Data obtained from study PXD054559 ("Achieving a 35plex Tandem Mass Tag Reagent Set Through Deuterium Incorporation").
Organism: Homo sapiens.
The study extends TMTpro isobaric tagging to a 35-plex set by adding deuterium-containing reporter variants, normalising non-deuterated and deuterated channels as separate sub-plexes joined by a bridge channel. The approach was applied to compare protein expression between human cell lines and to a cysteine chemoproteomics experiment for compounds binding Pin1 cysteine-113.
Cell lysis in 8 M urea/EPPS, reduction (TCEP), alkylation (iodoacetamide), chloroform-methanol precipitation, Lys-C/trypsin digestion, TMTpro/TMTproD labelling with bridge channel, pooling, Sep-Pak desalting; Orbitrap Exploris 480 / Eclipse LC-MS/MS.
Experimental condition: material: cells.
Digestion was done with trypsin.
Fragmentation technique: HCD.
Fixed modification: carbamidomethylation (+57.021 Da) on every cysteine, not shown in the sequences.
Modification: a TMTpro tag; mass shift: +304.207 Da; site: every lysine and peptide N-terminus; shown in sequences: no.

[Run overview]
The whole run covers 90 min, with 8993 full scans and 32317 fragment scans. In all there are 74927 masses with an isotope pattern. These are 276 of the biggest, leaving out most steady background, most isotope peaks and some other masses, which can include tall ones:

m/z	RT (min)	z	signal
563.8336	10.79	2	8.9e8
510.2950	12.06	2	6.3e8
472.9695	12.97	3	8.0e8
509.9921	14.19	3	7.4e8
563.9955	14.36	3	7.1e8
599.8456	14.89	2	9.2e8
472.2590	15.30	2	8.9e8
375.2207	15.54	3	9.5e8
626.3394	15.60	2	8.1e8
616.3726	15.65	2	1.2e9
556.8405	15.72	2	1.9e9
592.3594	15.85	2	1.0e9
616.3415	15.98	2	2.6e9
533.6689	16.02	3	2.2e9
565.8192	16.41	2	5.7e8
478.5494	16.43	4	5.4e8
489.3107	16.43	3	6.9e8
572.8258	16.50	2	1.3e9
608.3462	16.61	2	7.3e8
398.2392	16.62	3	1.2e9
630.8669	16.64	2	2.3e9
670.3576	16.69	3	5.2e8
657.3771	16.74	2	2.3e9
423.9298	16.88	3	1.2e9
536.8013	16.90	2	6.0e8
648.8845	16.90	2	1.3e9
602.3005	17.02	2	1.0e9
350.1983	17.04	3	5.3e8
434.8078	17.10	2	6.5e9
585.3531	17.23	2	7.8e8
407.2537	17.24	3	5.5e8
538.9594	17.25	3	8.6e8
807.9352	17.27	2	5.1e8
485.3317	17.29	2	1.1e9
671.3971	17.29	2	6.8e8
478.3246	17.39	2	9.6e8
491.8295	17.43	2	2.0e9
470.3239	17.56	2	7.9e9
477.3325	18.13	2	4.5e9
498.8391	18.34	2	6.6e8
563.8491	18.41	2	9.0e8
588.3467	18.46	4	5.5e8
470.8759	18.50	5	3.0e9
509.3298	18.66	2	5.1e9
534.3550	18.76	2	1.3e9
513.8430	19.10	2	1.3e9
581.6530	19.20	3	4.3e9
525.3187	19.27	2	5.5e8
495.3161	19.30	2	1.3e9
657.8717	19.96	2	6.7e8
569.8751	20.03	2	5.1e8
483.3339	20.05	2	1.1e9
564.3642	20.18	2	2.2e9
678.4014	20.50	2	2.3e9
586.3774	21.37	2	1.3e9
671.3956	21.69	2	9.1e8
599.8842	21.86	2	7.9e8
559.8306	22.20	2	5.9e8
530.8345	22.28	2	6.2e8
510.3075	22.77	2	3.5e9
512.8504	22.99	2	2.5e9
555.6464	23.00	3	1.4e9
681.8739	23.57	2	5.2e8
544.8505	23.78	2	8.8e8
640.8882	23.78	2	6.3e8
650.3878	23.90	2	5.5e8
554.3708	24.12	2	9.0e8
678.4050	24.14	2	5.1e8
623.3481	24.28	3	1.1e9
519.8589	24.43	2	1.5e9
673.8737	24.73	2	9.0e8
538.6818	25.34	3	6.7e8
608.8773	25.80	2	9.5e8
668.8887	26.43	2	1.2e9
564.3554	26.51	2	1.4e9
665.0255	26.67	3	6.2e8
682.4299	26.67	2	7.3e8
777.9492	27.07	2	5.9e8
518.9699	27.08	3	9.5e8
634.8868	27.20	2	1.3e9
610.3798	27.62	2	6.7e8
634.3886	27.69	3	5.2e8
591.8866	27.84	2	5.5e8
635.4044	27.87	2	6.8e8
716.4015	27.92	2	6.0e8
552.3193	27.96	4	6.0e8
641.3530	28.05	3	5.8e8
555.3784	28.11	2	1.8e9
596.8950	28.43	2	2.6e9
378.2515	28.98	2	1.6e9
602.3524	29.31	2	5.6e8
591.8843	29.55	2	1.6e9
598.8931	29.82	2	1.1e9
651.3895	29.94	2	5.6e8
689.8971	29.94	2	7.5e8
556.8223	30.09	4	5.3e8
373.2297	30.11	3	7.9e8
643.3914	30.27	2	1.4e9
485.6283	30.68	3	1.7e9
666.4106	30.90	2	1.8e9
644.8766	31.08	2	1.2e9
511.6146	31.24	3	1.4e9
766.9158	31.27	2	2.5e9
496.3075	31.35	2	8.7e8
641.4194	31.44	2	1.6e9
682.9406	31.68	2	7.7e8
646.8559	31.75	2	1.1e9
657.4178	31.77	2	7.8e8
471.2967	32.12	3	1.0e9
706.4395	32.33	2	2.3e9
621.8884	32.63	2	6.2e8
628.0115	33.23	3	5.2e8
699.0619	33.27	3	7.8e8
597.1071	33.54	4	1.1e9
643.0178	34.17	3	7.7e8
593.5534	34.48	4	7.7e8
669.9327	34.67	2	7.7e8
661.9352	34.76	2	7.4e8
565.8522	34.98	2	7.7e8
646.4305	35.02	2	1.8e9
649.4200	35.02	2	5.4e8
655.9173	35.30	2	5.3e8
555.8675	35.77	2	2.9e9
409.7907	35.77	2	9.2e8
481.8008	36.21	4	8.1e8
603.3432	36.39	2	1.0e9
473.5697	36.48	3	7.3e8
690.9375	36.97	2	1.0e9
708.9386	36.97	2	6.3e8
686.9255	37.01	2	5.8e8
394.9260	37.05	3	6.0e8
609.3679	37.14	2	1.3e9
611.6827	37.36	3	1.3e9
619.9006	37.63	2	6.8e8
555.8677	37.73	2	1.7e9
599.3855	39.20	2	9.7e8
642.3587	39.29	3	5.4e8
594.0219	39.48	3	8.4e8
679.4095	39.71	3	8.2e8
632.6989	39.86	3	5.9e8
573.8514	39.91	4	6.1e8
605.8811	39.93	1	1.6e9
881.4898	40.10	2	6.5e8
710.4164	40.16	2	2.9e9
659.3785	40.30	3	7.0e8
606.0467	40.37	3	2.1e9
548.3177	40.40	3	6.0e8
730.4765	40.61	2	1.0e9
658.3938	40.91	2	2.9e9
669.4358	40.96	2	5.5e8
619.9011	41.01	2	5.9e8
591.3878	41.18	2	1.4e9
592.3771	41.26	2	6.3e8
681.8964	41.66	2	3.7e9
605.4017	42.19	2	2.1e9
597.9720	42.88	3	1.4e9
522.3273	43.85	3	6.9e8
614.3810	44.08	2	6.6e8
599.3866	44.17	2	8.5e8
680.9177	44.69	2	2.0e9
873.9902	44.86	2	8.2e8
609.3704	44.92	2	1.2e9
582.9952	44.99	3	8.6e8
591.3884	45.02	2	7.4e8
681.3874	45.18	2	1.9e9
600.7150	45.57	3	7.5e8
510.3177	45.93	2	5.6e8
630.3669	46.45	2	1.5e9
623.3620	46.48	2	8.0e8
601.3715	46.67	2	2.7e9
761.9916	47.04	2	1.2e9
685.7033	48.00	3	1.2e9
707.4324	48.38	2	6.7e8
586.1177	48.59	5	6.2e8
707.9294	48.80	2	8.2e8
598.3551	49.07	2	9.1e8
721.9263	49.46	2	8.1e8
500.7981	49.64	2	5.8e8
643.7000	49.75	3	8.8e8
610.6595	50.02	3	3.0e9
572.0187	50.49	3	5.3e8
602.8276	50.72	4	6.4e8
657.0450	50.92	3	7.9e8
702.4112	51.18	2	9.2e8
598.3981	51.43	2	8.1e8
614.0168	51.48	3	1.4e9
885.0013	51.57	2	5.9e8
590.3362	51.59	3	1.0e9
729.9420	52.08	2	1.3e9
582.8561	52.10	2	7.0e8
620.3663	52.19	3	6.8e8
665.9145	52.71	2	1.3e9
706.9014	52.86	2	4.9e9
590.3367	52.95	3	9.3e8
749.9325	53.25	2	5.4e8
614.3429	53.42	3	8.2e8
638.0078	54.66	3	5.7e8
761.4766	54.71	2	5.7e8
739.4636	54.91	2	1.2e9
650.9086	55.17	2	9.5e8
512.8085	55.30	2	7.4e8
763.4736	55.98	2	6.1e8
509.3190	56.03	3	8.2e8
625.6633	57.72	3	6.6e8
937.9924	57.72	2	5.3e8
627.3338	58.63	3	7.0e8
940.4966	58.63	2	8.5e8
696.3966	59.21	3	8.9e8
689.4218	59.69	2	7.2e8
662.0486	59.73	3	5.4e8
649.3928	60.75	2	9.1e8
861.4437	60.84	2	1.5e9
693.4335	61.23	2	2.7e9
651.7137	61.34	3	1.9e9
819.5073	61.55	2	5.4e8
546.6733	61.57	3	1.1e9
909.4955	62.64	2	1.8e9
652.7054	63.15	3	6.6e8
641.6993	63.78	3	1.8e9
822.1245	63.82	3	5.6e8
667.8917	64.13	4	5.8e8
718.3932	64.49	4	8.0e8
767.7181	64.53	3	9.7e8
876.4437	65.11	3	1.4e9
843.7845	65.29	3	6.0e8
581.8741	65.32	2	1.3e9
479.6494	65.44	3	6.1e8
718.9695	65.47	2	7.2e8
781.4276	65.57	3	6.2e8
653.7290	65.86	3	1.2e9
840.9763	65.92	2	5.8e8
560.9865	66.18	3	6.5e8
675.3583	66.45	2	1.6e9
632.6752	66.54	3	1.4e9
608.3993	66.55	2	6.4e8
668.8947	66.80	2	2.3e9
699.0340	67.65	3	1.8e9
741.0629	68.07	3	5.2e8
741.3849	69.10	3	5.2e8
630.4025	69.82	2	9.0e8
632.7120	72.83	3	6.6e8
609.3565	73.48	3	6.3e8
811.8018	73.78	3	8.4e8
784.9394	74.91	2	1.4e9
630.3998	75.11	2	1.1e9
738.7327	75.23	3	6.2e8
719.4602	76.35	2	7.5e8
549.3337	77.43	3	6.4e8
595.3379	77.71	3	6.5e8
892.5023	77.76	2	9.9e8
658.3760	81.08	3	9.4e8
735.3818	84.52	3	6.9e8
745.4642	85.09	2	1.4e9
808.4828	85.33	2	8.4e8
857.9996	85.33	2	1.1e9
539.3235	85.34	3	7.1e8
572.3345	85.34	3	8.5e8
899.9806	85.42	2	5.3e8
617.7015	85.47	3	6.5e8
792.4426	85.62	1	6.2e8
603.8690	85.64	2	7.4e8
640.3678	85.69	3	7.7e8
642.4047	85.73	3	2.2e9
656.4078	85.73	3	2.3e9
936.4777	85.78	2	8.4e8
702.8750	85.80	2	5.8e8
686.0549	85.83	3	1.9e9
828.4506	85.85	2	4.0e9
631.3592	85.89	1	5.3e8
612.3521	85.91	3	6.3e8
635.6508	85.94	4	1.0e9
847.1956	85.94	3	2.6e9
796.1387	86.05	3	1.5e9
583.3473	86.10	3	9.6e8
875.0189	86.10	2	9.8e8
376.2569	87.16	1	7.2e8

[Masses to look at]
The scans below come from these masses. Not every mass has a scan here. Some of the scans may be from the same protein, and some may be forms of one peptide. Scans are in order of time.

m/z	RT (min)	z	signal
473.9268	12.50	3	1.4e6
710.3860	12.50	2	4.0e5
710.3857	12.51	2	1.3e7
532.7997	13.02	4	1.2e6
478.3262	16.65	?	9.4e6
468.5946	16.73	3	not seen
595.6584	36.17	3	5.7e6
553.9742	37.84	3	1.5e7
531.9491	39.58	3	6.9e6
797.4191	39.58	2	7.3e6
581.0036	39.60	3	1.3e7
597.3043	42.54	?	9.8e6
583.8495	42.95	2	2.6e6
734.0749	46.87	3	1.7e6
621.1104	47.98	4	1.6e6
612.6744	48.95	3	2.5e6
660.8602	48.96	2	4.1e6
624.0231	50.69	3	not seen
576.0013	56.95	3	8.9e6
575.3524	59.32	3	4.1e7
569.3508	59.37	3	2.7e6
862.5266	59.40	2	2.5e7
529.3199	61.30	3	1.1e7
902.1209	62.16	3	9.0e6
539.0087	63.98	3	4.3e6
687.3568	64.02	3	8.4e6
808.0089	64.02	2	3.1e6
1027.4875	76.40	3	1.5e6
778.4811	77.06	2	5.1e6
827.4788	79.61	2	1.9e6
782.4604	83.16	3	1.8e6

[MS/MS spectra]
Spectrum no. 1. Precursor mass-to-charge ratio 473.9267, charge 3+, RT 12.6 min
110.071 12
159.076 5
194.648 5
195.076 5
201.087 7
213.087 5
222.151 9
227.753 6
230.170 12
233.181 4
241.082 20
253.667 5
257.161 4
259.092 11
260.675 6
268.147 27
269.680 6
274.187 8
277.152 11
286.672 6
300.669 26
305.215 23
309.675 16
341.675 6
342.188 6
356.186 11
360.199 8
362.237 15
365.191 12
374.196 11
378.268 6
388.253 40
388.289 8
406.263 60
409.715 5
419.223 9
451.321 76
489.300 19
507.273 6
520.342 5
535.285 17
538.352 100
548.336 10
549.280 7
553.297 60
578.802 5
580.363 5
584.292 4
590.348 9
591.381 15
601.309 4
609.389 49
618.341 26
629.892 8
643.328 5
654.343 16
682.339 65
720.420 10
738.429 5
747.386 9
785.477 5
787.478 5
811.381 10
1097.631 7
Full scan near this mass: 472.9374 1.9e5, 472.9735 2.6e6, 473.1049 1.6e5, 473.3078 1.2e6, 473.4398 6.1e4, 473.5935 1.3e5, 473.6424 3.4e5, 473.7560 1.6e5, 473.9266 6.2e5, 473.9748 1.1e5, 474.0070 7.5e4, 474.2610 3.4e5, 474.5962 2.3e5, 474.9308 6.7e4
Plausible peptides:
  TM[+15.9949]EEASK (confident, 99%)
Ion assignments: 159.076: internal-AS, 201.087: internal-EA, 241.082: internal-EE-18, 259.092: internal-EE, 260.675: y2-18(2+), 269.680: y2(2+), 305.215: cleaved tag, 378.268: a1, 406.263: b1, 451.321: y1, 489.300: b2-64, 520.342: y2-18, 535.285: b2-18, 538.352: y2, 553.297: b2, 591.381: y3-18, 609.389: y3, 618.341: b3-64, 654.343: a3, 682.339: b3, 720.420: y4-18, 738.429: y4, 747.386: b4-64, 811.381: b4

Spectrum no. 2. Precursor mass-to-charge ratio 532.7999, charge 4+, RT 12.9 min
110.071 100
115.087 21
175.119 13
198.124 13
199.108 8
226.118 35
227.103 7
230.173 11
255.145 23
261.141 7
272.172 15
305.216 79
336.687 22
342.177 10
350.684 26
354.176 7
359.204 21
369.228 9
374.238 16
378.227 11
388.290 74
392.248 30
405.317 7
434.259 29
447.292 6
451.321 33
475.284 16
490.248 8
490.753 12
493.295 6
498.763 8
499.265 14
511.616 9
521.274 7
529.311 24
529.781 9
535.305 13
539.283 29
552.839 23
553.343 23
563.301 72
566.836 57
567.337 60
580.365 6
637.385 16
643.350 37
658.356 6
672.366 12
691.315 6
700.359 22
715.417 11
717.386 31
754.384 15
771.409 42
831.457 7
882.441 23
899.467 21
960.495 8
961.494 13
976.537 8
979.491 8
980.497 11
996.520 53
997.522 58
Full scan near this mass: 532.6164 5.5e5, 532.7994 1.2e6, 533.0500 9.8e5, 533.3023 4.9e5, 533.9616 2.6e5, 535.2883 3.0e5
Plausible peptides:
  EEHKPQQNGISPR (confident, 99%)
Ion assignments: 110.071: Imm-H, 175.119: y1, 198.124: internal-PQ-28, 226.118: internal-PQ, 255.145: y2-17, 272.172: y2, 305.216: cleaved tag, 342.177: y3-17, 350.684: b3(2+), 354.176: internal-PQQ, 359.204: y3, 378.227: b4(3+), 434.259: b1, 490.248: y9-17(2+), 498.763: y9(2+), 529.311: y5, 535.305: a2, 563.301: b2, 566.836: b4(2+), 567.337: b4(2+) 13C, 643.350: y6, 672.366: a3, 700.359: b3, 754.384: y7-17, 771.409: y7, 882.441: y8-17, 899.467: y8, 979.491: y9-17, 996.520: y9, 997.522: y9 13C

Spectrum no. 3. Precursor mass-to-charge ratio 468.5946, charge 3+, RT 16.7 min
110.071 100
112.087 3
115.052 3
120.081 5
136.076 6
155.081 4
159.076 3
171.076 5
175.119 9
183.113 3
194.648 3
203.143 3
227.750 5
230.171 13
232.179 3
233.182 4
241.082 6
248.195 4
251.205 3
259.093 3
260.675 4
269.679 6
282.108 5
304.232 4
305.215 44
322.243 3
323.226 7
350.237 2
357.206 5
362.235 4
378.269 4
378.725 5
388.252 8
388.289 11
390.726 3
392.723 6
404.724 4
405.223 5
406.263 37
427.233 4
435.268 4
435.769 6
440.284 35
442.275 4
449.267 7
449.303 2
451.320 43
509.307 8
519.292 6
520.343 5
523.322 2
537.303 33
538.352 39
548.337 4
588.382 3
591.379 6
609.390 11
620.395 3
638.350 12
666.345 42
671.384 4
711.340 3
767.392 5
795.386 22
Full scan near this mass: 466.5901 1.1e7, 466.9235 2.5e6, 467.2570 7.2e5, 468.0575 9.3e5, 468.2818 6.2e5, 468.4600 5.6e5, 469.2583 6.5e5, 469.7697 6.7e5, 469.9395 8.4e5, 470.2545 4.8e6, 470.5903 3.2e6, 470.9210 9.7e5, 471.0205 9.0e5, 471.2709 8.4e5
Against scan 1, this peptide measures about 16.00 Da lighter. The peaks in common include scan 1's b1, y1, y2, y2(2+) and y3. Shifted by that mass: scan 1's b2 to 537.303, b3 to 666.345, b4 to 795.386.
Plausible peptides:
  TMEEASK (confident, 99%)
Ion assignments: 159.076: internal-AS, 241.082: internal-EE-18, 259.093: internal-EE, 260.675: y2-18(2+), 269.679: y2(2+), 305.215: cleaved tag, 378.269: a1, 406.263: b1, 451.320: y1, 509.307: a2, 519.292: b2-18, 520.343: y2-18, 537.303: b2, 538.352: y2, 591.379: y3-18, 609.390: y3, 638.350: a3, 666.345: b3, 767.392: a4, 795.386: b4

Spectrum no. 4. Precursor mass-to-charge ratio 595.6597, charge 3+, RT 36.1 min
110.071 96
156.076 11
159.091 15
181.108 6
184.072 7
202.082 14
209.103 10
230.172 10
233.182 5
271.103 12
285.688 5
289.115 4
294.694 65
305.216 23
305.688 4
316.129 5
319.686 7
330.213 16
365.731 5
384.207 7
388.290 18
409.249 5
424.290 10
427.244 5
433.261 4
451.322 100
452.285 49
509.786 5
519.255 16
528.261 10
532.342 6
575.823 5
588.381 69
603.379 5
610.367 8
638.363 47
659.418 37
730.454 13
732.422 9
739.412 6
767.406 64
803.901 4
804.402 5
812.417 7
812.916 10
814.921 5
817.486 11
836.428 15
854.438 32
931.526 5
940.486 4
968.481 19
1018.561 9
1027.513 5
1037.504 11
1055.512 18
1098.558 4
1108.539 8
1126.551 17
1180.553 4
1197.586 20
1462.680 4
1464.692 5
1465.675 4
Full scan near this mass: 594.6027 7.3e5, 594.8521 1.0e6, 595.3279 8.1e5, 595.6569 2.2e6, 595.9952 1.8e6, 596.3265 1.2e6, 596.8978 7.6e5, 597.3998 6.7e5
Plausible peptides:
  FWESNSAAHK (confident, 99%)
Ion assignments: 110.071: Imm-H, 159.091: Imm-W, 181.108: internal-AH-28, 184.072: internal-SN-18, 202.082: internal-SN, 209.103: internal-AH, 271.103: internal-SNS-18, 289.115: internal-SNS, 294.694: y2(2+), 305.216: cleaved tag, 316.129: internal-WE, 330.213: y3(2+), 365.731: y4(2+), 409.249: y5(2+), 424.290: a1, 451.322: y1, 452.285: b1, 509.786: y7(2+), 588.381: y2, 610.367: a2, 638.363: b2, 659.418: y3, 730.454: y4, 739.412: a3, 767.406: b3, 817.486: y5, 836.428: b4-18, 854.438: b4, 931.526: y6, 940.486: a5, 968.481: b5, 1018.561: y7, 1027.513: a6, 1037.504: b6-18, 1055.512: b6, 1098.558: a7, 1108.539: b7-18, 1126.551: b7, 1180.553: b8-17, 1197.586: b8

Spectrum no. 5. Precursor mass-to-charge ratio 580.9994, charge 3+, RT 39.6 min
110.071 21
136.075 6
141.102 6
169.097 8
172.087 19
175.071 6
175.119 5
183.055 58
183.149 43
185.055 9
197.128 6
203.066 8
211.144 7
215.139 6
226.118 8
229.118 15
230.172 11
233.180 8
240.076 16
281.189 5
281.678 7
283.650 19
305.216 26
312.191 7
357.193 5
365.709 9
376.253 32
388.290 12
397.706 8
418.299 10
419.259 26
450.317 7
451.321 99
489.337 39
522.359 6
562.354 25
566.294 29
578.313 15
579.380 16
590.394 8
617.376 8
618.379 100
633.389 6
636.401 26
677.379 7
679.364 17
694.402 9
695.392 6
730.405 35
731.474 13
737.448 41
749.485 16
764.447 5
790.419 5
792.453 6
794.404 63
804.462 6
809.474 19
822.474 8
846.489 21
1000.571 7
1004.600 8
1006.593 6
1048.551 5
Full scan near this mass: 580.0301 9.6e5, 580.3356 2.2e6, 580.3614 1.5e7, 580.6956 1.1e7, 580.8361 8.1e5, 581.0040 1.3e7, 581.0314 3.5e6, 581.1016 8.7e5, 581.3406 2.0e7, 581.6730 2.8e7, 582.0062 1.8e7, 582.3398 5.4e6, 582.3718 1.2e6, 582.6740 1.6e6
Plausible peptides:
  NM[+15.9949]LDPITGQK (confident, 99%)
Ion assignments: 281.678: y2-17(2+), 305.216: cleaved tag, 312.191: internal-PIT, 419.259: b1, 451.321: y1, 562.354: y2-17, 566.294: b2, 579.380: y2, 636.401: y3, 730.405: b4-64, 737.448: y4, 794.404: b4

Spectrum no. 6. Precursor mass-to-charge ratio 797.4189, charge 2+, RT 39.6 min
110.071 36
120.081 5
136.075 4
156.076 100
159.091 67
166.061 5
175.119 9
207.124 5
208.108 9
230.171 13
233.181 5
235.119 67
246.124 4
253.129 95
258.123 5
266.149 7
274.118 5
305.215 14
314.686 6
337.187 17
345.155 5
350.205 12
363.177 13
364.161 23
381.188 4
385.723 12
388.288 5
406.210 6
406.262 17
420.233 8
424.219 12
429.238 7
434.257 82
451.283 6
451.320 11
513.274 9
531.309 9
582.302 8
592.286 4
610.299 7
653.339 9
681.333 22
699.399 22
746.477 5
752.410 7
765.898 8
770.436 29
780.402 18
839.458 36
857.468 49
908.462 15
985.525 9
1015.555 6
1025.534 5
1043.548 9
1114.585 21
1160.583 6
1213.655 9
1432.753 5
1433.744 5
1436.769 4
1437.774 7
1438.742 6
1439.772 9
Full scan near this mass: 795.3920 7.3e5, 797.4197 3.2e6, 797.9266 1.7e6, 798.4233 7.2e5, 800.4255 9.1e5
Plausible peptides:
  EPPAASWAVQPH (confident, 99%)
Ion assignments: 110.071: Imm-H, 156.076: y1, 159.091: Imm-W, 235.119: y2-18, 246.124: internal-SW-28, 253.129: y2, 258.123: internal-WA, 266.149: internal-PPA, 274.118: internal-SW, 305.215: cleaved tag, 337.187: internal-PPAA, 345.155: internal-ASW, 363.177: y3-18, 364.161: y3-17, 381.188: y3, 406.262: a1, 424.219: internal-PPAAS, 434.257: b1, 531.309: b2, 610.299: internal-PPAASW, 699.399: b4, 770.436: b5, 839.458: b6-18, 857.468: b6, 1015.555: a7, 1025.534: b7-18, 1043.548: b7, 1114.585: b8, 1160.583: y11, 1213.655: b9

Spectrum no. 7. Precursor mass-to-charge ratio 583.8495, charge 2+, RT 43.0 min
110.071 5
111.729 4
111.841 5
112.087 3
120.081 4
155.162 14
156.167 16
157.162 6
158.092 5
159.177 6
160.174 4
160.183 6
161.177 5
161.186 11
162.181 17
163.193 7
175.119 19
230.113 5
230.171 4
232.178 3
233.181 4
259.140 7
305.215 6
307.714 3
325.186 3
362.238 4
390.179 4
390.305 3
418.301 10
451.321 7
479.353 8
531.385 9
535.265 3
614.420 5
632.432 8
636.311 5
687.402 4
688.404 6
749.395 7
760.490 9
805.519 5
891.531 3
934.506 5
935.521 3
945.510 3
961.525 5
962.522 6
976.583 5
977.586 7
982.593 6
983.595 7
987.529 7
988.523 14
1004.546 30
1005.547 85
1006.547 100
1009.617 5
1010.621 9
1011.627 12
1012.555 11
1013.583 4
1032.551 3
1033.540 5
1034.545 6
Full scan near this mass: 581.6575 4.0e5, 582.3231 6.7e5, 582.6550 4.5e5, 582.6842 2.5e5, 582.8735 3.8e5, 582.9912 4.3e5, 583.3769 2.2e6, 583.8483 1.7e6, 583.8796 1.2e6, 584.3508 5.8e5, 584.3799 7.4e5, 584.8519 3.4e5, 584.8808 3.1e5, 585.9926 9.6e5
Plausible peptides:
  LLTQMTR (confident, 99%)
Ion assignments: 112.087: Imm-R-17, 158.092: y1-17, 175.119: y1, 259.140: y2-17, 305.215: cleaved tag, 390.179: y3-17, 390.305: a1, 418.301: b1, 531.385: b2, 535.265: y4, 614.420: b3-18, 632.432: b3, 636.311: y5, 749.395: y6, 760.490: b4, 891.531: b5

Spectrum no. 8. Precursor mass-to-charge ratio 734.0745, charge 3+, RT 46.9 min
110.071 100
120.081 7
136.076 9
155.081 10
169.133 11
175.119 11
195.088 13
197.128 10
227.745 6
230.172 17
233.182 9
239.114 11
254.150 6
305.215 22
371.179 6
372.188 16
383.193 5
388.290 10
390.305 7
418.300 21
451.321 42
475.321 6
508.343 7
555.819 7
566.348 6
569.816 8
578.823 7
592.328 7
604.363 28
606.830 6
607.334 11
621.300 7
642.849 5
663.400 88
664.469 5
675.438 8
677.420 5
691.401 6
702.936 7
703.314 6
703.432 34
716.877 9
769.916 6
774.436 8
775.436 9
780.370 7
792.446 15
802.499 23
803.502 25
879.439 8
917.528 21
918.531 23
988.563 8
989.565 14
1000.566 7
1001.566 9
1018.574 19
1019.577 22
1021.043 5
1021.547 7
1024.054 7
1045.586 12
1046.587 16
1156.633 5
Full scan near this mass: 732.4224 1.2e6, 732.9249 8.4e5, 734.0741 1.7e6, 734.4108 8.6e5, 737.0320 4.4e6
Plausible peptides:
  LGEVVN[+0.9840]THGPVEPDK (confident, 99%)
Ion assignments: 110.071: Imm-H, 155.081: internal-GP, 169.133: internal-PV-28, 195.088: internal-HG, 197.128: internal-PV, 239.114: internal-TH, 254.150: internal-GPV, 305.215: cleaved tag, 383.193: internal-GPVE, 390.305: a1, 418.300: b1, 451.321: y1, 475.321: b2, 566.348: y2, 604.363: b3, 606.830: b9(2+), 663.400: y3, 675.438: a4, 703.432: b4, 774.436: y4-18, 792.446: y4, 802.499: b5, 917.528: b6, 918.531: b6 13C, 988.563: y6, 1000.566: b7-18, 1018.574: b7, 1019.577: b7 13C, 1045.586: y7, 1046.587: y7 13C

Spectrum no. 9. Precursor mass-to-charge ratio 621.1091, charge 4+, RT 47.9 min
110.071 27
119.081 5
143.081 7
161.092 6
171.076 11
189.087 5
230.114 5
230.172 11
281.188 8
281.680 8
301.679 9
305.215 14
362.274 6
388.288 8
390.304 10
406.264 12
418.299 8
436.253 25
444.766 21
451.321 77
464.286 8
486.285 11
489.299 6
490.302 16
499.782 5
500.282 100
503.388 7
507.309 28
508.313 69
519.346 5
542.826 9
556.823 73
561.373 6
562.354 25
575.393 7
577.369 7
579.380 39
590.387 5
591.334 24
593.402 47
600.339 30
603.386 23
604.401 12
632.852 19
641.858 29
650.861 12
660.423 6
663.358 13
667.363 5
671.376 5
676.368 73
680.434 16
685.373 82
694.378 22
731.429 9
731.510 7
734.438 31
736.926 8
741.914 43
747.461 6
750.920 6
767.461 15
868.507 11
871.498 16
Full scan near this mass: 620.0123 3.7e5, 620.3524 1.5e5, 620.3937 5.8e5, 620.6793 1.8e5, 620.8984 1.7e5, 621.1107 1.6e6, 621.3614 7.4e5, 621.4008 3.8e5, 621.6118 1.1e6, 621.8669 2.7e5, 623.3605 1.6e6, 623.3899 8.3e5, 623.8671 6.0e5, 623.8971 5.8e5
Plausible peptides:
  TISQHQISTSIITSTQK (confident, 99%)
Ion assignments: 110.071: Imm-H, 161.092: internal-ST-28, 171.076: internal-ST-18, 189.087: internal-ST, 230.114: internal-TQ, 281.680: y2-17(2+), 305.215: cleaved tag, 406.264: b1, 436.253: b5(2+), 451.321: y1, 500.282: b6(2+), 519.346: b2, 556.823: b7(2+), 561.373: y2-18, 562.354: y2-17, 579.380: y2, 591.334: b8-18(2+), 600.339: b8(2+), 641.858: b9-18(2+), 650.861: b9(2+), 680.434: y3, 685.373: b10-18(2+), 694.378: b10(2+), 734.438: b4, 741.914: b11-18(2+), 750.920: b11(2+), 767.461: y4, 868.507: y5, 871.498: b5

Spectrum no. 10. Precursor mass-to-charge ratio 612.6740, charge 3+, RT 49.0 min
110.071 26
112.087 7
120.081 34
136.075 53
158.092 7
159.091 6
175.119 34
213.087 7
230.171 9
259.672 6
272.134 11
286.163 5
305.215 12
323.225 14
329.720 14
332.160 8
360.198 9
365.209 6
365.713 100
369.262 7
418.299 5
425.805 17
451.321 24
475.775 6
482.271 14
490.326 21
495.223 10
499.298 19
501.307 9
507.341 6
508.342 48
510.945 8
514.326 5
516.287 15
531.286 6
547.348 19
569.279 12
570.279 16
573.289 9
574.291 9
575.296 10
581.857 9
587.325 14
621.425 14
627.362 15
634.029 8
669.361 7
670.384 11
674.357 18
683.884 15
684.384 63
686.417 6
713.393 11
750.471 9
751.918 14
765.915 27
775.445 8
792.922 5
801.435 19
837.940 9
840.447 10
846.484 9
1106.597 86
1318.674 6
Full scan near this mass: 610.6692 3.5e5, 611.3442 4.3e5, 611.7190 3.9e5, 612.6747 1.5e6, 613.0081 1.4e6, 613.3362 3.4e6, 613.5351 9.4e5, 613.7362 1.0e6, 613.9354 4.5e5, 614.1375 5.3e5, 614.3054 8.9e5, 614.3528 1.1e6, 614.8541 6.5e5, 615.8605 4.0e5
Plausible peptides:
  GRPDPYAYIPLNR (confident, 99%)
Ion assignments: 112.087: Imm-R-17, 136.075: Imm-Y, 158.092: y1-17, 175.119: y1, 259.672: b2(2+), 272.134: y2-17, 305.215: cleaved tag, 332.160: internal-PYA, 365.713: b4(2+), 482.271: y4-17, 495.223: internal-PYAY, 499.298: y4, 501.307: b2-17, 531.286: b7(2+), 669.361: b9(2+), 713.393: b4-17, 765.915: b11-17(2+), 775.445: y6, 846.484: y7, 1106.597: y9, 1318.674: y11

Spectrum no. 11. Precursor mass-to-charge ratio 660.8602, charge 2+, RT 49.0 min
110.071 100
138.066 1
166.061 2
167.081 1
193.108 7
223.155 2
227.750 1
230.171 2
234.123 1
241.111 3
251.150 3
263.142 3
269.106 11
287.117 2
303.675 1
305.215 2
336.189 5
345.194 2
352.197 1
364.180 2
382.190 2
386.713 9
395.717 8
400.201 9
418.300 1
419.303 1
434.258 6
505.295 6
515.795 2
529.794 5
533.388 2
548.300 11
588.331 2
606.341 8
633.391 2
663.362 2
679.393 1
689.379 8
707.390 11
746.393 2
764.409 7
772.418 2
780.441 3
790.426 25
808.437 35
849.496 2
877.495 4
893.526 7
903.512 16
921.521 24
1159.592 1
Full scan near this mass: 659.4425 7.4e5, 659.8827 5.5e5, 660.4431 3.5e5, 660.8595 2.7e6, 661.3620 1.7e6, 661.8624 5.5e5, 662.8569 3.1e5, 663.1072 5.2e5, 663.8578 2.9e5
Plausible peptides:
  EATTTLHML (confident, 99%)
Ion assignments: 110.071: Imm-H, 223.155: internal-LH-28, 241.111: internal-HM-28, 251.150: internal-LH, 263.142: y2, 269.106: internal-HM, 305.215: cleaved tag, 352.197: internal-TLH, 382.190: y3-18, 400.201: y3, 434.258: b1, 505.295: b2, 529.794: b7(2+), 588.331: b3-18, 606.341: b3, 679.393: a4, 689.379: b4-18, 707.390: b4, 780.441: a5, 790.426: b5-18, 808.437: b5, 893.526: a6, 903.512: b6-18, 921.521: b6

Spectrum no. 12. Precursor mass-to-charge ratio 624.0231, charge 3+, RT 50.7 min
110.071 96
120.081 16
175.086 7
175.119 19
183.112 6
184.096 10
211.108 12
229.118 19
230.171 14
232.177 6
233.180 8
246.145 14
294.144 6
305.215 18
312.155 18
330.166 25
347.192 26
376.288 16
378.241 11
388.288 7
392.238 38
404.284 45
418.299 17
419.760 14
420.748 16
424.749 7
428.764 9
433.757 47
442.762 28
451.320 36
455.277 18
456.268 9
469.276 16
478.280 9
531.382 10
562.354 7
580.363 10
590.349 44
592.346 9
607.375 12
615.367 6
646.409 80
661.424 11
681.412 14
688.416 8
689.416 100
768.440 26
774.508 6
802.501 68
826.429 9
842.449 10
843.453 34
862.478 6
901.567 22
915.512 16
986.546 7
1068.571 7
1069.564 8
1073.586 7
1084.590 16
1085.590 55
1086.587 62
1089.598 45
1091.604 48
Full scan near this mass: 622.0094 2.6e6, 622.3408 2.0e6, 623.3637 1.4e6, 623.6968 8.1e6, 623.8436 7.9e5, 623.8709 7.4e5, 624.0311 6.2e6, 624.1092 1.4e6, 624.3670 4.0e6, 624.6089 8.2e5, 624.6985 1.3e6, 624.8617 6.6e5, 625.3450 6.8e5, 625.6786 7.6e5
Plausible peptides:
  ILDHTAFSTEK (confident, 99%)
Ion assignments: 110.071: Imm-H, 120.081: Imm-F, 305.215: cleaved tag, 392.238: b4(2+), 418.299: b1, 433.757: b5-18(2+), 442.762: b5(2+), 451.320: y1, 469.276: b6-18(2+), 478.280: b6(2+), 531.382: b2, 562.354: y2-18, 580.363: y2, 646.409: b3, 681.412: y3, 768.440: y4, 915.512: y5, 986.546: y6

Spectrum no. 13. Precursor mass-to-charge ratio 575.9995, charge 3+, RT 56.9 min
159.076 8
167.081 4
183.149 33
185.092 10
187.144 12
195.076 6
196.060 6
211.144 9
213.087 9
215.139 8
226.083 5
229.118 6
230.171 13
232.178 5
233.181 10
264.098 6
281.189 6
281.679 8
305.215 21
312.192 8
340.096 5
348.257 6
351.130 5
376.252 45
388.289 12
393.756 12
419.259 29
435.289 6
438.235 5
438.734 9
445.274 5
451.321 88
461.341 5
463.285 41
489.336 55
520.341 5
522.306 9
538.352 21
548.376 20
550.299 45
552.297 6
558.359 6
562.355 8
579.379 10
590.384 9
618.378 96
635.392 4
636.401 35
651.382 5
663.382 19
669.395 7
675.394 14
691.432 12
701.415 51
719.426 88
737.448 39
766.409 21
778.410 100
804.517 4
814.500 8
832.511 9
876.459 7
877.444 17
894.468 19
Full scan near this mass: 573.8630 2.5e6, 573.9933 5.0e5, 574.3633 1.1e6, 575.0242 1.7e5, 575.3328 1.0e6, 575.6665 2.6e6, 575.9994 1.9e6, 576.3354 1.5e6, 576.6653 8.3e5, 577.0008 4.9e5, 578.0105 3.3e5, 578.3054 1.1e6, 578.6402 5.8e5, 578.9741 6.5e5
Plausible peptides:
  NMLDPITGQK picked at isotope +1 (confident, 99%)
Ion assignments: 159.076: internal-TG, 183.149: internal-PI-28, 185.092: internal-DP-28, 187.144: internal-IT-28, 211.144: internal-PI, 213.087: internal-DP, 215.139: internal-IT, 229.118: internal-LD, 281.679: y2-17(2+), 305.215: cleaved tag, 312.192: internal-PIT, 419.259: b1, 451.321: y1, 522.306: a2, 550.299: b2, 562.355: y2-17, 579.379: y2, 635.392: a3, 636.401: y3, 663.382: b3, 737.448: y4, 778.410: b4

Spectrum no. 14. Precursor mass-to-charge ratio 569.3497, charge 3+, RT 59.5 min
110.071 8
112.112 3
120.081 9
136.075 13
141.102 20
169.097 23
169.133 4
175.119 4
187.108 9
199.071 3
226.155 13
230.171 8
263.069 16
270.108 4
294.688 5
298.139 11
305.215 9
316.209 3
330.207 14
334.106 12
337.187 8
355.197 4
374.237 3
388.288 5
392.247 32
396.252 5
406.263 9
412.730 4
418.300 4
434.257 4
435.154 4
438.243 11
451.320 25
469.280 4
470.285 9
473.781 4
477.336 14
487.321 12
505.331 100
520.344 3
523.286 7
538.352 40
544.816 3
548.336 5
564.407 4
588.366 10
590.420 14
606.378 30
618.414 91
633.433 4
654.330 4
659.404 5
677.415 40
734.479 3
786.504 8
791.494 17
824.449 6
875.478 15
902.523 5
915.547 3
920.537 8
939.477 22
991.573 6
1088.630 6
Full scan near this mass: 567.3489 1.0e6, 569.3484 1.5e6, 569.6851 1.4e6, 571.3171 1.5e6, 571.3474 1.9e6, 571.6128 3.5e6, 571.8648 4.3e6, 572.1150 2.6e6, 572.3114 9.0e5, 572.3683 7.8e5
Plausible peptides:
  SLIPAEGT[-18.0106]LSK (leaning, 75%)
Ion assignments: 141.102: internal-PA-28, 169.097: internal-PA, 270.108: internal-EGT[-18.0106], 298.139: internal-PAE, 305.215: cleaved tag, 392.247: b1, 396.252: y5(2+), 451.320: y1, 477.336: a2, 487.321: b2-18, 505.331: b2, 520.344: y2-18, 538.352: y2, 544.816: y8(2+), 590.420: a3, 618.414: b3, 734.479: y4, 786.504: b5, 791.494: y5, 902.523: y6-18, 915.547: b6, 920.537: y6, 991.573: y7, 1088.630: y8

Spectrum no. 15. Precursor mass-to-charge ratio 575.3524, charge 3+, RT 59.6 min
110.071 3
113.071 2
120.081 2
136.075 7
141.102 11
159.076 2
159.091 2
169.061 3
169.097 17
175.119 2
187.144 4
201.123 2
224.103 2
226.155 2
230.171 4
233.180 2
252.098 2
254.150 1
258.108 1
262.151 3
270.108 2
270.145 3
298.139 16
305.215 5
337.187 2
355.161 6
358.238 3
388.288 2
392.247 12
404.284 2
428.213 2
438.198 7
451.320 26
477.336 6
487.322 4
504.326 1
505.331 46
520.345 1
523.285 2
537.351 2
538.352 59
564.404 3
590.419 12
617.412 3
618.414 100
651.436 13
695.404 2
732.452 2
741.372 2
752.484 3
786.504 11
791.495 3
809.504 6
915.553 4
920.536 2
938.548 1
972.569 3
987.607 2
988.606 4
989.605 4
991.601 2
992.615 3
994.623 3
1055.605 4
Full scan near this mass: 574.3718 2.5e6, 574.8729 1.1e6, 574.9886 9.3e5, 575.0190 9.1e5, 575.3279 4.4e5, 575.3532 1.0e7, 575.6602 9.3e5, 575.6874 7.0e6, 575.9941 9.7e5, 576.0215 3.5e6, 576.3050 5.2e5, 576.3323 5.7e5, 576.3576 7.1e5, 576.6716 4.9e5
Plausible peptides:
  SLIPAEGTLSK (confident, 99%)
Ion assignments: 141.102: internal-PA-28, 159.076: internal-GT, 169.097: internal-PA, 201.123: internal-LS, 258.108: internal-AEG, 298.139: internal-PAE, 305.215: cleaved tag, 355.161: internal-PAEG, 392.247: b1, 451.320: y1, 477.336: a2, 487.322: b2-18, 505.331: b2, 520.345: y2-18, 538.352: y2, 590.419: a3, 618.414: b3, 651.436: y3, 752.484: y4, 786.504: b5, 791.495: y5-18, 809.504: y5, 915.553: b6, 920.536: y6-18, 938.548: y6, 972.569: b7, 1055.605: b8-18

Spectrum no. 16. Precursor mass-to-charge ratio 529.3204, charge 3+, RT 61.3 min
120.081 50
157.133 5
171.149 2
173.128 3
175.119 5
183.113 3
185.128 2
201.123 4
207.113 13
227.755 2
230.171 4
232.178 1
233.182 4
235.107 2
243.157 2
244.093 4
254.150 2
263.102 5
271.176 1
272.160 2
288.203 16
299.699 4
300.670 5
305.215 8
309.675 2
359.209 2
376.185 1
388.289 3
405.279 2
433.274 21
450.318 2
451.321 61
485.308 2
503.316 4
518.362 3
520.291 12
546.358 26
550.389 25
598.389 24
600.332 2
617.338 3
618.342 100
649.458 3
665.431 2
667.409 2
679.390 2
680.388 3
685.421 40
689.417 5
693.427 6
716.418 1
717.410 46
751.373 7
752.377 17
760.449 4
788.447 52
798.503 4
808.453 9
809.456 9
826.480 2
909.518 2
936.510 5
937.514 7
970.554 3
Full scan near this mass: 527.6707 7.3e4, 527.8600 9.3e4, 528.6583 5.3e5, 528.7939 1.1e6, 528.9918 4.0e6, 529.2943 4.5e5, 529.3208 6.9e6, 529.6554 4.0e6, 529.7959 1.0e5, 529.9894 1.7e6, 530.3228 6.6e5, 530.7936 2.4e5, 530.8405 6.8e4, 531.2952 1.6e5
Plausible peptides:
  PTDVAISFK (confident, 99%)
Ion assignments: 120.081: Imm-F, 157.133: internal-AI-28, 173.128: internal-IS-28, 183.113: internal-IS-18, 185.128: internal-AI, 201.123: internal-IS, 207.113: internal-SF-28, 235.107: internal-SF, 254.150: internal-AIS-18, 272.160: internal-AIS, 299.699: y2(2+), 305.215: cleaved tag, 451.321: y1, 485.308: b2-18, 503.316: b2, 598.389: y2, 600.332: b3-18, 618.342: b3, 667.409: y3-18, 685.421: y3, 689.417: a4, 717.410: b4, 760.449: a5, 788.447: b5, 798.503: y4, 970.554: b7-18

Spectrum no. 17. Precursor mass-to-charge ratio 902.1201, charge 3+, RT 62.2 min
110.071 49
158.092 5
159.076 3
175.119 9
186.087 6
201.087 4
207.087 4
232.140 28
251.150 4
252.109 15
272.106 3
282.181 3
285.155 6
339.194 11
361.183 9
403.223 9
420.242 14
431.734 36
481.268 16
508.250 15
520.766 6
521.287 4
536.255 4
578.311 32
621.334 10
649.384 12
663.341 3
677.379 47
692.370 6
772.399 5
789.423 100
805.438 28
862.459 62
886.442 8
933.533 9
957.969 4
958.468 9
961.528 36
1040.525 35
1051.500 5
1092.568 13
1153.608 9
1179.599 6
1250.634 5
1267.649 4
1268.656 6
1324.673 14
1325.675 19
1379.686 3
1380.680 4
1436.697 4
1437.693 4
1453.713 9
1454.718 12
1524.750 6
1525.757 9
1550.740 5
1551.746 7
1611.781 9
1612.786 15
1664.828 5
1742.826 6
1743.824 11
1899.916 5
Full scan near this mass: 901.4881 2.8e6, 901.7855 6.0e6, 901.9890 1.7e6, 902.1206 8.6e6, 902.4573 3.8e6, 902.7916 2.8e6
Plausible peptides:
  DTGVQGVMSAEGNLHNPALFEGR picked at isotope +1 (confident, 99%)
Ion assignments: 110.071: Imm-H, 158.092: y1-17, 159.076: internal-TG, 175.119: y1, 186.087: internal-QG, 201.087: internal-AE, 232.140: y2, 251.150: internal-LH, 252.109: internal-HN, 282.181: internal-PAL, 285.155: internal-GVQ, 361.183: y3, 420.242: b1, 508.250: y4, 520.766: y9(2+), 521.287: b2, 578.311: b3, 621.334: y5, 649.384: a4, 677.379: b4, 692.370: y6, 772.399: y7-17, 789.423: y7, 805.438: b5, 862.459: b6, 886.442: y8-17, 933.533: a7, 957.969: b16(2+), 958.468: b16(2+) 13C, 961.528: b7, 1040.525: y9, 1092.568: b8, 1153.608: y10, 1179.599: b9, 1250.634: b10, 1267.649: y11, 1268.656: y11 13C, 1324.673: y12, 1325.675: y12 13C, 1379.686: b11, 1380.680: b11 13C, 1436.697: b12, 1437.693: b12 13C, 1453.713: y13, 1454.718: y13 13C, 1524.750: y14, 1525.757: y14 13C, 1550.740: b13, 1551.746: b13 13C, 1611.781: y15, 1612.786: y15 13C, 1742.826: y16, 1743.824: y16 13C

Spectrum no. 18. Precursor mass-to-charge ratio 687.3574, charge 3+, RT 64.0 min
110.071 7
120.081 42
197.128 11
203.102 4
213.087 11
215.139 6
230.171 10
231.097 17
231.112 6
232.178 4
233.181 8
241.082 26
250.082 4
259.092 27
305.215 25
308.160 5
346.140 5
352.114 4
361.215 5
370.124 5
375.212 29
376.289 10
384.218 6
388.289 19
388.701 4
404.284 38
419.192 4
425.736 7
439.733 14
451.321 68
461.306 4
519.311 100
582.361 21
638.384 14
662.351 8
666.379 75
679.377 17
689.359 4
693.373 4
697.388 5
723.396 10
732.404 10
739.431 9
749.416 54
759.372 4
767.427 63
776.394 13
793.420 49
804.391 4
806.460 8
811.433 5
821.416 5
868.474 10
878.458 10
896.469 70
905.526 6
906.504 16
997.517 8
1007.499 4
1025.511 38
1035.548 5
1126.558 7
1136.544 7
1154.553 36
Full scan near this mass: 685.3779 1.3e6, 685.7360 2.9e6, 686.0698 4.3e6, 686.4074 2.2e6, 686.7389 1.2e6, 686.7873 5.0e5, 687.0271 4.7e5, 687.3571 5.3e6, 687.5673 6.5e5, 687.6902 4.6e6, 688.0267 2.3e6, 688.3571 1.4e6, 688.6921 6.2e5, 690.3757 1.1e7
Plausible peptides:
  VDFTEEEINN[-17.0265]MK (leaning, 75%)
Ion assignments: 120.081: Imm-F, 203.102: internal-TE-28, 213.087: internal-TE-18, 231.097: internal-TE, 241.082: internal-EE-18, 259.092: internal-EE, 305.215: cleaved tag, 376.289: a1, 388.701: y4-17(2+), 404.284: b1, 451.321: y1, 519.311: b2, 582.361: y2, 638.384: a3, 662.351: y3-17, 666.379: b3, 679.377: y3, 739.431: a4, 749.416: b4-18, 767.427: b4, 776.394: y4-17, 793.420: y4, 868.474: a5, 878.458: b5-18, 896.469: b5, 906.504: y5, 997.517: a6, 1007.499: b6-18, 1025.511: b6, 1035.548: y6, 1126.558: a7, 1136.544: b7-18, 1154.553: b7

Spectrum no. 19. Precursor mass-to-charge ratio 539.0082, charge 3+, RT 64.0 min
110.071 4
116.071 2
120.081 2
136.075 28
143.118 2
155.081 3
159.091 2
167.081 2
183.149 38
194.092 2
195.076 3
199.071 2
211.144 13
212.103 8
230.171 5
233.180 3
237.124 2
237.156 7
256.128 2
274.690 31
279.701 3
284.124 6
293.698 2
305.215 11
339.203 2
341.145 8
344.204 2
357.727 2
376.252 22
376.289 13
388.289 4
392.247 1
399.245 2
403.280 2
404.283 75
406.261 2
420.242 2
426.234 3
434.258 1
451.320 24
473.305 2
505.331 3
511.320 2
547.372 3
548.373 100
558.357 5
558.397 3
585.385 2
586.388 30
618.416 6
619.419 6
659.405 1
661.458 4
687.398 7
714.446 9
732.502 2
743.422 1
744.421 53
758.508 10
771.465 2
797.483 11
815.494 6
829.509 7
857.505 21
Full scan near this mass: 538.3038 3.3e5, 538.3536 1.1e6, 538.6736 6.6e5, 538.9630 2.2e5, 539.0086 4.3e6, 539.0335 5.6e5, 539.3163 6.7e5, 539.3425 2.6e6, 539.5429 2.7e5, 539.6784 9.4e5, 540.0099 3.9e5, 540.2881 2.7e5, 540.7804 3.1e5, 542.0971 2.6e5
Plausible peptides:
  VPGEGLPLPK (confident, 99%)
Ion assignments: 155.081: internal-PG, 183.149: internal-LP-28, 211.144: internal-LP, 274.690: y2(2+), 284.124: internal-PGE, 305.215: cleaved tag, 341.145: internal-PGEG, 376.289: a1, 404.283: b1, 451.320: y1, 548.373: y2, 558.357: b3, 659.405: a4, 661.458: y3, 687.398: b4, 744.421: b5, 758.508: y4, 829.509: a6, 857.505: b6

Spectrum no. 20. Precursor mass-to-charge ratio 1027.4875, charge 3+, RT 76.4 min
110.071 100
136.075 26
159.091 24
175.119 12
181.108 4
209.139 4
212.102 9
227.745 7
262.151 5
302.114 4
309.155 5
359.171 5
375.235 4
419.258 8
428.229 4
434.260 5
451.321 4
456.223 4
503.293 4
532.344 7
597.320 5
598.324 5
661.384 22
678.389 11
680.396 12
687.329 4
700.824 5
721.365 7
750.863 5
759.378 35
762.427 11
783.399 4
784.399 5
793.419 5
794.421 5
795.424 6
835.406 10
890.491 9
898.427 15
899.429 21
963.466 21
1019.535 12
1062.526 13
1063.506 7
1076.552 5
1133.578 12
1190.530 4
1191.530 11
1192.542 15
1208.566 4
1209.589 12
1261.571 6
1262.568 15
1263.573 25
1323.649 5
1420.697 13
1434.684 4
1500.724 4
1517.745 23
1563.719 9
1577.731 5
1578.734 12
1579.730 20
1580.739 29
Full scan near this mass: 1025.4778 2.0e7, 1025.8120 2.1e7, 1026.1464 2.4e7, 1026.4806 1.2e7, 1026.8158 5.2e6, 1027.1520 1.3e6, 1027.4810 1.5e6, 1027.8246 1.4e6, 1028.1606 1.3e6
Plausible peptides:
  NLETQEGGWDEPPNFVQNSMQLSR (fairly confident, 90%)
Ion assignments: 159.091: Imm-W, 175.119: y1, 212.102: internal-PN, 262.151: y2, 302.114: internal-WD, 309.155: y5-17(2+), 359.171: internal-PNF, 375.235: y3, 419.258: b1, 456.223: internal-PPNF, 503.293: y4, 532.344: b2, 661.384: b3, 721.365: y6, 750.863: y13-17(2+), 759.378: y13(2+), 762.427: b4, 835.406: y7, 890.491: b5, 963.466: y8, 1019.535: b6, 1062.526: y9, 1076.552: b7, 1133.578: b8, 1209.589: y10, 1323.649: y11, 1420.697: y12, 1434.684: b10, 1500.724: y13-17, 1517.745: y13, 1563.719: b11

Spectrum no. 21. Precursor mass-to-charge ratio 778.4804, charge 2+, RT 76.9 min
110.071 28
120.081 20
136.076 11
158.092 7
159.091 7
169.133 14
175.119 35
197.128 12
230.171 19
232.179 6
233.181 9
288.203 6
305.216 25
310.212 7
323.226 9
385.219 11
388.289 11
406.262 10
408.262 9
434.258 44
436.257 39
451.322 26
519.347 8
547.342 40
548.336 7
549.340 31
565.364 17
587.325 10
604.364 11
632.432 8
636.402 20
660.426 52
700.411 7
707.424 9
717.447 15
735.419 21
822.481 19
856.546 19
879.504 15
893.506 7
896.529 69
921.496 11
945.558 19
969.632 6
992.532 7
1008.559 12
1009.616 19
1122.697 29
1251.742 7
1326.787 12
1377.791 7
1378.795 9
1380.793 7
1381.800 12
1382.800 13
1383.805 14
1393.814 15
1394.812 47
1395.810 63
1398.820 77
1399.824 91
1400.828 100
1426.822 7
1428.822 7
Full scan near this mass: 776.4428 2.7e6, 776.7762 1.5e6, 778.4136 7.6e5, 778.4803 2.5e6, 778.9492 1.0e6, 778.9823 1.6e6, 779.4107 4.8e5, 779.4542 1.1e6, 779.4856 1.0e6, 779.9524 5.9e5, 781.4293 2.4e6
Plausible peptides:
  ELLPVIGQNLR (confident, 99%)
Ion assignments: 158.092: y1-17, 175.119: y1, 288.203: y2, 305.216: cleaved tag, 310.212: internal-LPV, 385.219: y3-17, 406.262: a1, 434.258: b1, 519.347: a2, 547.342: b2, 587.325: y5, 632.432: a3, 660.426: b3, 700.411: y6, 856.546: b5, 879.504: y8-17, 896.529: y8, 969.632: b6, 1009.616: y9, 1122.697: y10

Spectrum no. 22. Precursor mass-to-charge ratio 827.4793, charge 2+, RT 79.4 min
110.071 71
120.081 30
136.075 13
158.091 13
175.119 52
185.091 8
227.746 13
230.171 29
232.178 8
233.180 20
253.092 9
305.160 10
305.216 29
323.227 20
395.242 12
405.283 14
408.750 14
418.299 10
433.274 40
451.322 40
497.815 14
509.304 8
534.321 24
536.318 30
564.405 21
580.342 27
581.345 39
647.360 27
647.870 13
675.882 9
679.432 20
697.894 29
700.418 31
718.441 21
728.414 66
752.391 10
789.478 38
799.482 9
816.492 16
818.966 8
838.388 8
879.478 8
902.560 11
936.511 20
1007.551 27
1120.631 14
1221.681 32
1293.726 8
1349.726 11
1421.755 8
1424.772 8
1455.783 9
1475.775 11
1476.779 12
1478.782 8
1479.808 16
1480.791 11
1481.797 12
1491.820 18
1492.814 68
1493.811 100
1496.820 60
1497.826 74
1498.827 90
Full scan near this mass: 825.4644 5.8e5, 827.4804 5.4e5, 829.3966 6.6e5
Plausible peptides:
  QTIAAISELTFR (confident, 99%)
Ion assignments: 120.081: Imm-F, 158.091: y1-17, 175.119: y1, 305.160: y2-17, 305.216: cleaved tag, 433.274: b1, 534.321: b2, 536.318: y4, 718.441: b4, 752.391: y6, 789.478: b5, 818.966: precursor-17(2+), 902.560: b6, 936.511: y8, 1007.551: y9, 1120.631: y10, 1221.681: y11

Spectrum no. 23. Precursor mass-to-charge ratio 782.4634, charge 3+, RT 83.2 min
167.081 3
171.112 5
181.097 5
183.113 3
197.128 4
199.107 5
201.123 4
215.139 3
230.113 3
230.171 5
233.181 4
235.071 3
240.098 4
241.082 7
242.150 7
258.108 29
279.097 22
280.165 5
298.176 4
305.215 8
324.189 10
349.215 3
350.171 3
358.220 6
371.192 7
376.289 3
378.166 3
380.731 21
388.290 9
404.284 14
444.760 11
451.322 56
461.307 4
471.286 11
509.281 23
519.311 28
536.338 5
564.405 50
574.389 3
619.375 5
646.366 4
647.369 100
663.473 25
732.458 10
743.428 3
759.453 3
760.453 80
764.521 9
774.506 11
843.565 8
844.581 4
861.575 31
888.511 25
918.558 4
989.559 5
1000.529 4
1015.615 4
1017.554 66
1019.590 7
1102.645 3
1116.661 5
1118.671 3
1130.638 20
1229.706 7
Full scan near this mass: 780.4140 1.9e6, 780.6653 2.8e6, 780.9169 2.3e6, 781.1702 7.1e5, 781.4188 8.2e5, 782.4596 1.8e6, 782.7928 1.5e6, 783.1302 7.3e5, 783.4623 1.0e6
Plausible peptides:
  VDQIQEIVTGN[-17.0265]PTVIK (tentative, 40%)
Ion assignments: 171.112: internal-PT-28, 181.097: internal-PT-18, 183.113: internal-VT-18, 199.107: internal-PT, 201.123: internal-VT, 230.113: internal-QE-28, 240.098: internal-QE-18, 242.150: internal-QI, 258.108: internal-QE, 280.165: internal-PTV-18, 298.176: internal-PTV, 305.215: cleaved tag, 371.192: internal-IQE, 376.289: a1, 404.284: b1, 451.322: y1, 471.286: y6-17(2+), 519.311: b2, 564.405: y2, 619.375: a3, 647.369: b3, 663.473: y3, 732.458: a4, 743.428: b4-17, 760.453: b4, 764.521: y4, 843.565: y5-18, 861.575: y5, 888.511: b5, 989.559: a6, 1000.529: b6-17, 1015.615: y7, 1017.554: b6, 1102.645: a7, 1116.661: y8, 1130.638: b7, 1229.706: b8

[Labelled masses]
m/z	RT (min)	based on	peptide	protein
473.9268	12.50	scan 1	TM[+15.9949]EEASK	NMT1
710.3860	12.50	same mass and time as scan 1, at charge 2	TM[+15.9949]EEASK	NMT1
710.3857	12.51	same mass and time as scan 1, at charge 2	TM[+15.9949]EEASK	NMT1
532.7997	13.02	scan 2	EEHKPQQNGISPR	USP13
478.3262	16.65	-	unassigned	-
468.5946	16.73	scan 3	TMEEASK	NMT1
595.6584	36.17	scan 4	FWESNSAAHK	RRP12
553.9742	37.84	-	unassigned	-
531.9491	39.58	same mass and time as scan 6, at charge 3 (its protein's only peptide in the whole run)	EPPAASWAVQPH	PM20D2 (rests on one peptide)
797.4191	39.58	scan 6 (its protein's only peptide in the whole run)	EPPAASWAVQPH	PM20D2 (rests on one peptide)
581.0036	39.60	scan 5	NM[+15.9949]LDPITGQK	EVPL
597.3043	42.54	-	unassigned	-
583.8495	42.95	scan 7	LLTQMTR	EVPL
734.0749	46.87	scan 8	LGEVVN[+0.9840]THGPVEPDK	NMT1
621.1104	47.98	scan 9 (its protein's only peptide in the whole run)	TISQHQISTSIITSTQK	MT-ND5 (rests on one peptide)
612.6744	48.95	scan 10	GRPDPYAYIPLNR	RRP12
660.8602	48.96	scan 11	EATTTLHML	RRP12
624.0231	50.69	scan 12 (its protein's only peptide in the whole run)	ILDHTAFSTEK	ZNF639 (rests on one peptide)
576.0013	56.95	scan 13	NMLDPITGQK picked at isotope +1	EVPL
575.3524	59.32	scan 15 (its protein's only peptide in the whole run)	SLIPAEGTLSK	RBM34 (rests on one peptide)
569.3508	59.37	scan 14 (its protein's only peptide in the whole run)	SLIPAEGT[-18.0106]LSK (uncertain)	RBM34, if the peptide is right (rests on one peptide)
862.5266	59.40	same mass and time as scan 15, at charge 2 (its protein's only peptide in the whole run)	SLIPAEGTLSK	RBM34 (rests on one peptide)
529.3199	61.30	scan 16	PTDVAISFK	RRP12
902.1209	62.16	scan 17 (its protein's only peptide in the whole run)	DTGVQGVMSAEGNLHNPALFEGR picked at isotope +1	DUS1L (rests on one peptide)
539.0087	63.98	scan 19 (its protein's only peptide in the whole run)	VPGEGLPLPK	DNAJB1 (rests on one peptide)
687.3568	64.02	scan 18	VDFTEEEINN[-17.0265]MK (uncertain)	IQGAP1, if the peptide is right
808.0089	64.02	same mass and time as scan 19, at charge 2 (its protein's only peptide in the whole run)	VPGEGLPLPK	DNAJB1 (rests on one peptide)
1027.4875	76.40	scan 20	NLETQEGGWDEPPNFVQNSMQLSR	IQGAP1
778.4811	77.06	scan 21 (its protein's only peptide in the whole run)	ELLPVIGQNLR	HIRA (rests on one peptide)
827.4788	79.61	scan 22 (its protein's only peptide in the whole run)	QTIAAISELTFR	CENPS (rests on one peptide)
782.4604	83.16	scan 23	VDQIQEIVTGN[-17.0265]PTVIK (only a guess)	IQGAP1, if the peptide is right

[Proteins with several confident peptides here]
- Scans 1, 3 and 8: 2 peptides of Glycylpeptide N-tetradecanoyltransferase 1 (NMT1, P30419). These scans cover residues 108-114 and 128-142 of its 496 residues.
- Scans 4, 10, 11 and 16: 4 peptides of RRP12-like protein (RRP12, Q5JTH9). These scans cover residues 113-122, 300-308, 633-641 and 1246-1258 of its 1297 residues.
- Scans 5, 7 and 13: 2 peptides of Envoplakin (EVPL, Q92817). These scans cover residues 527-533 and 1848-1857 of its 2033 residues.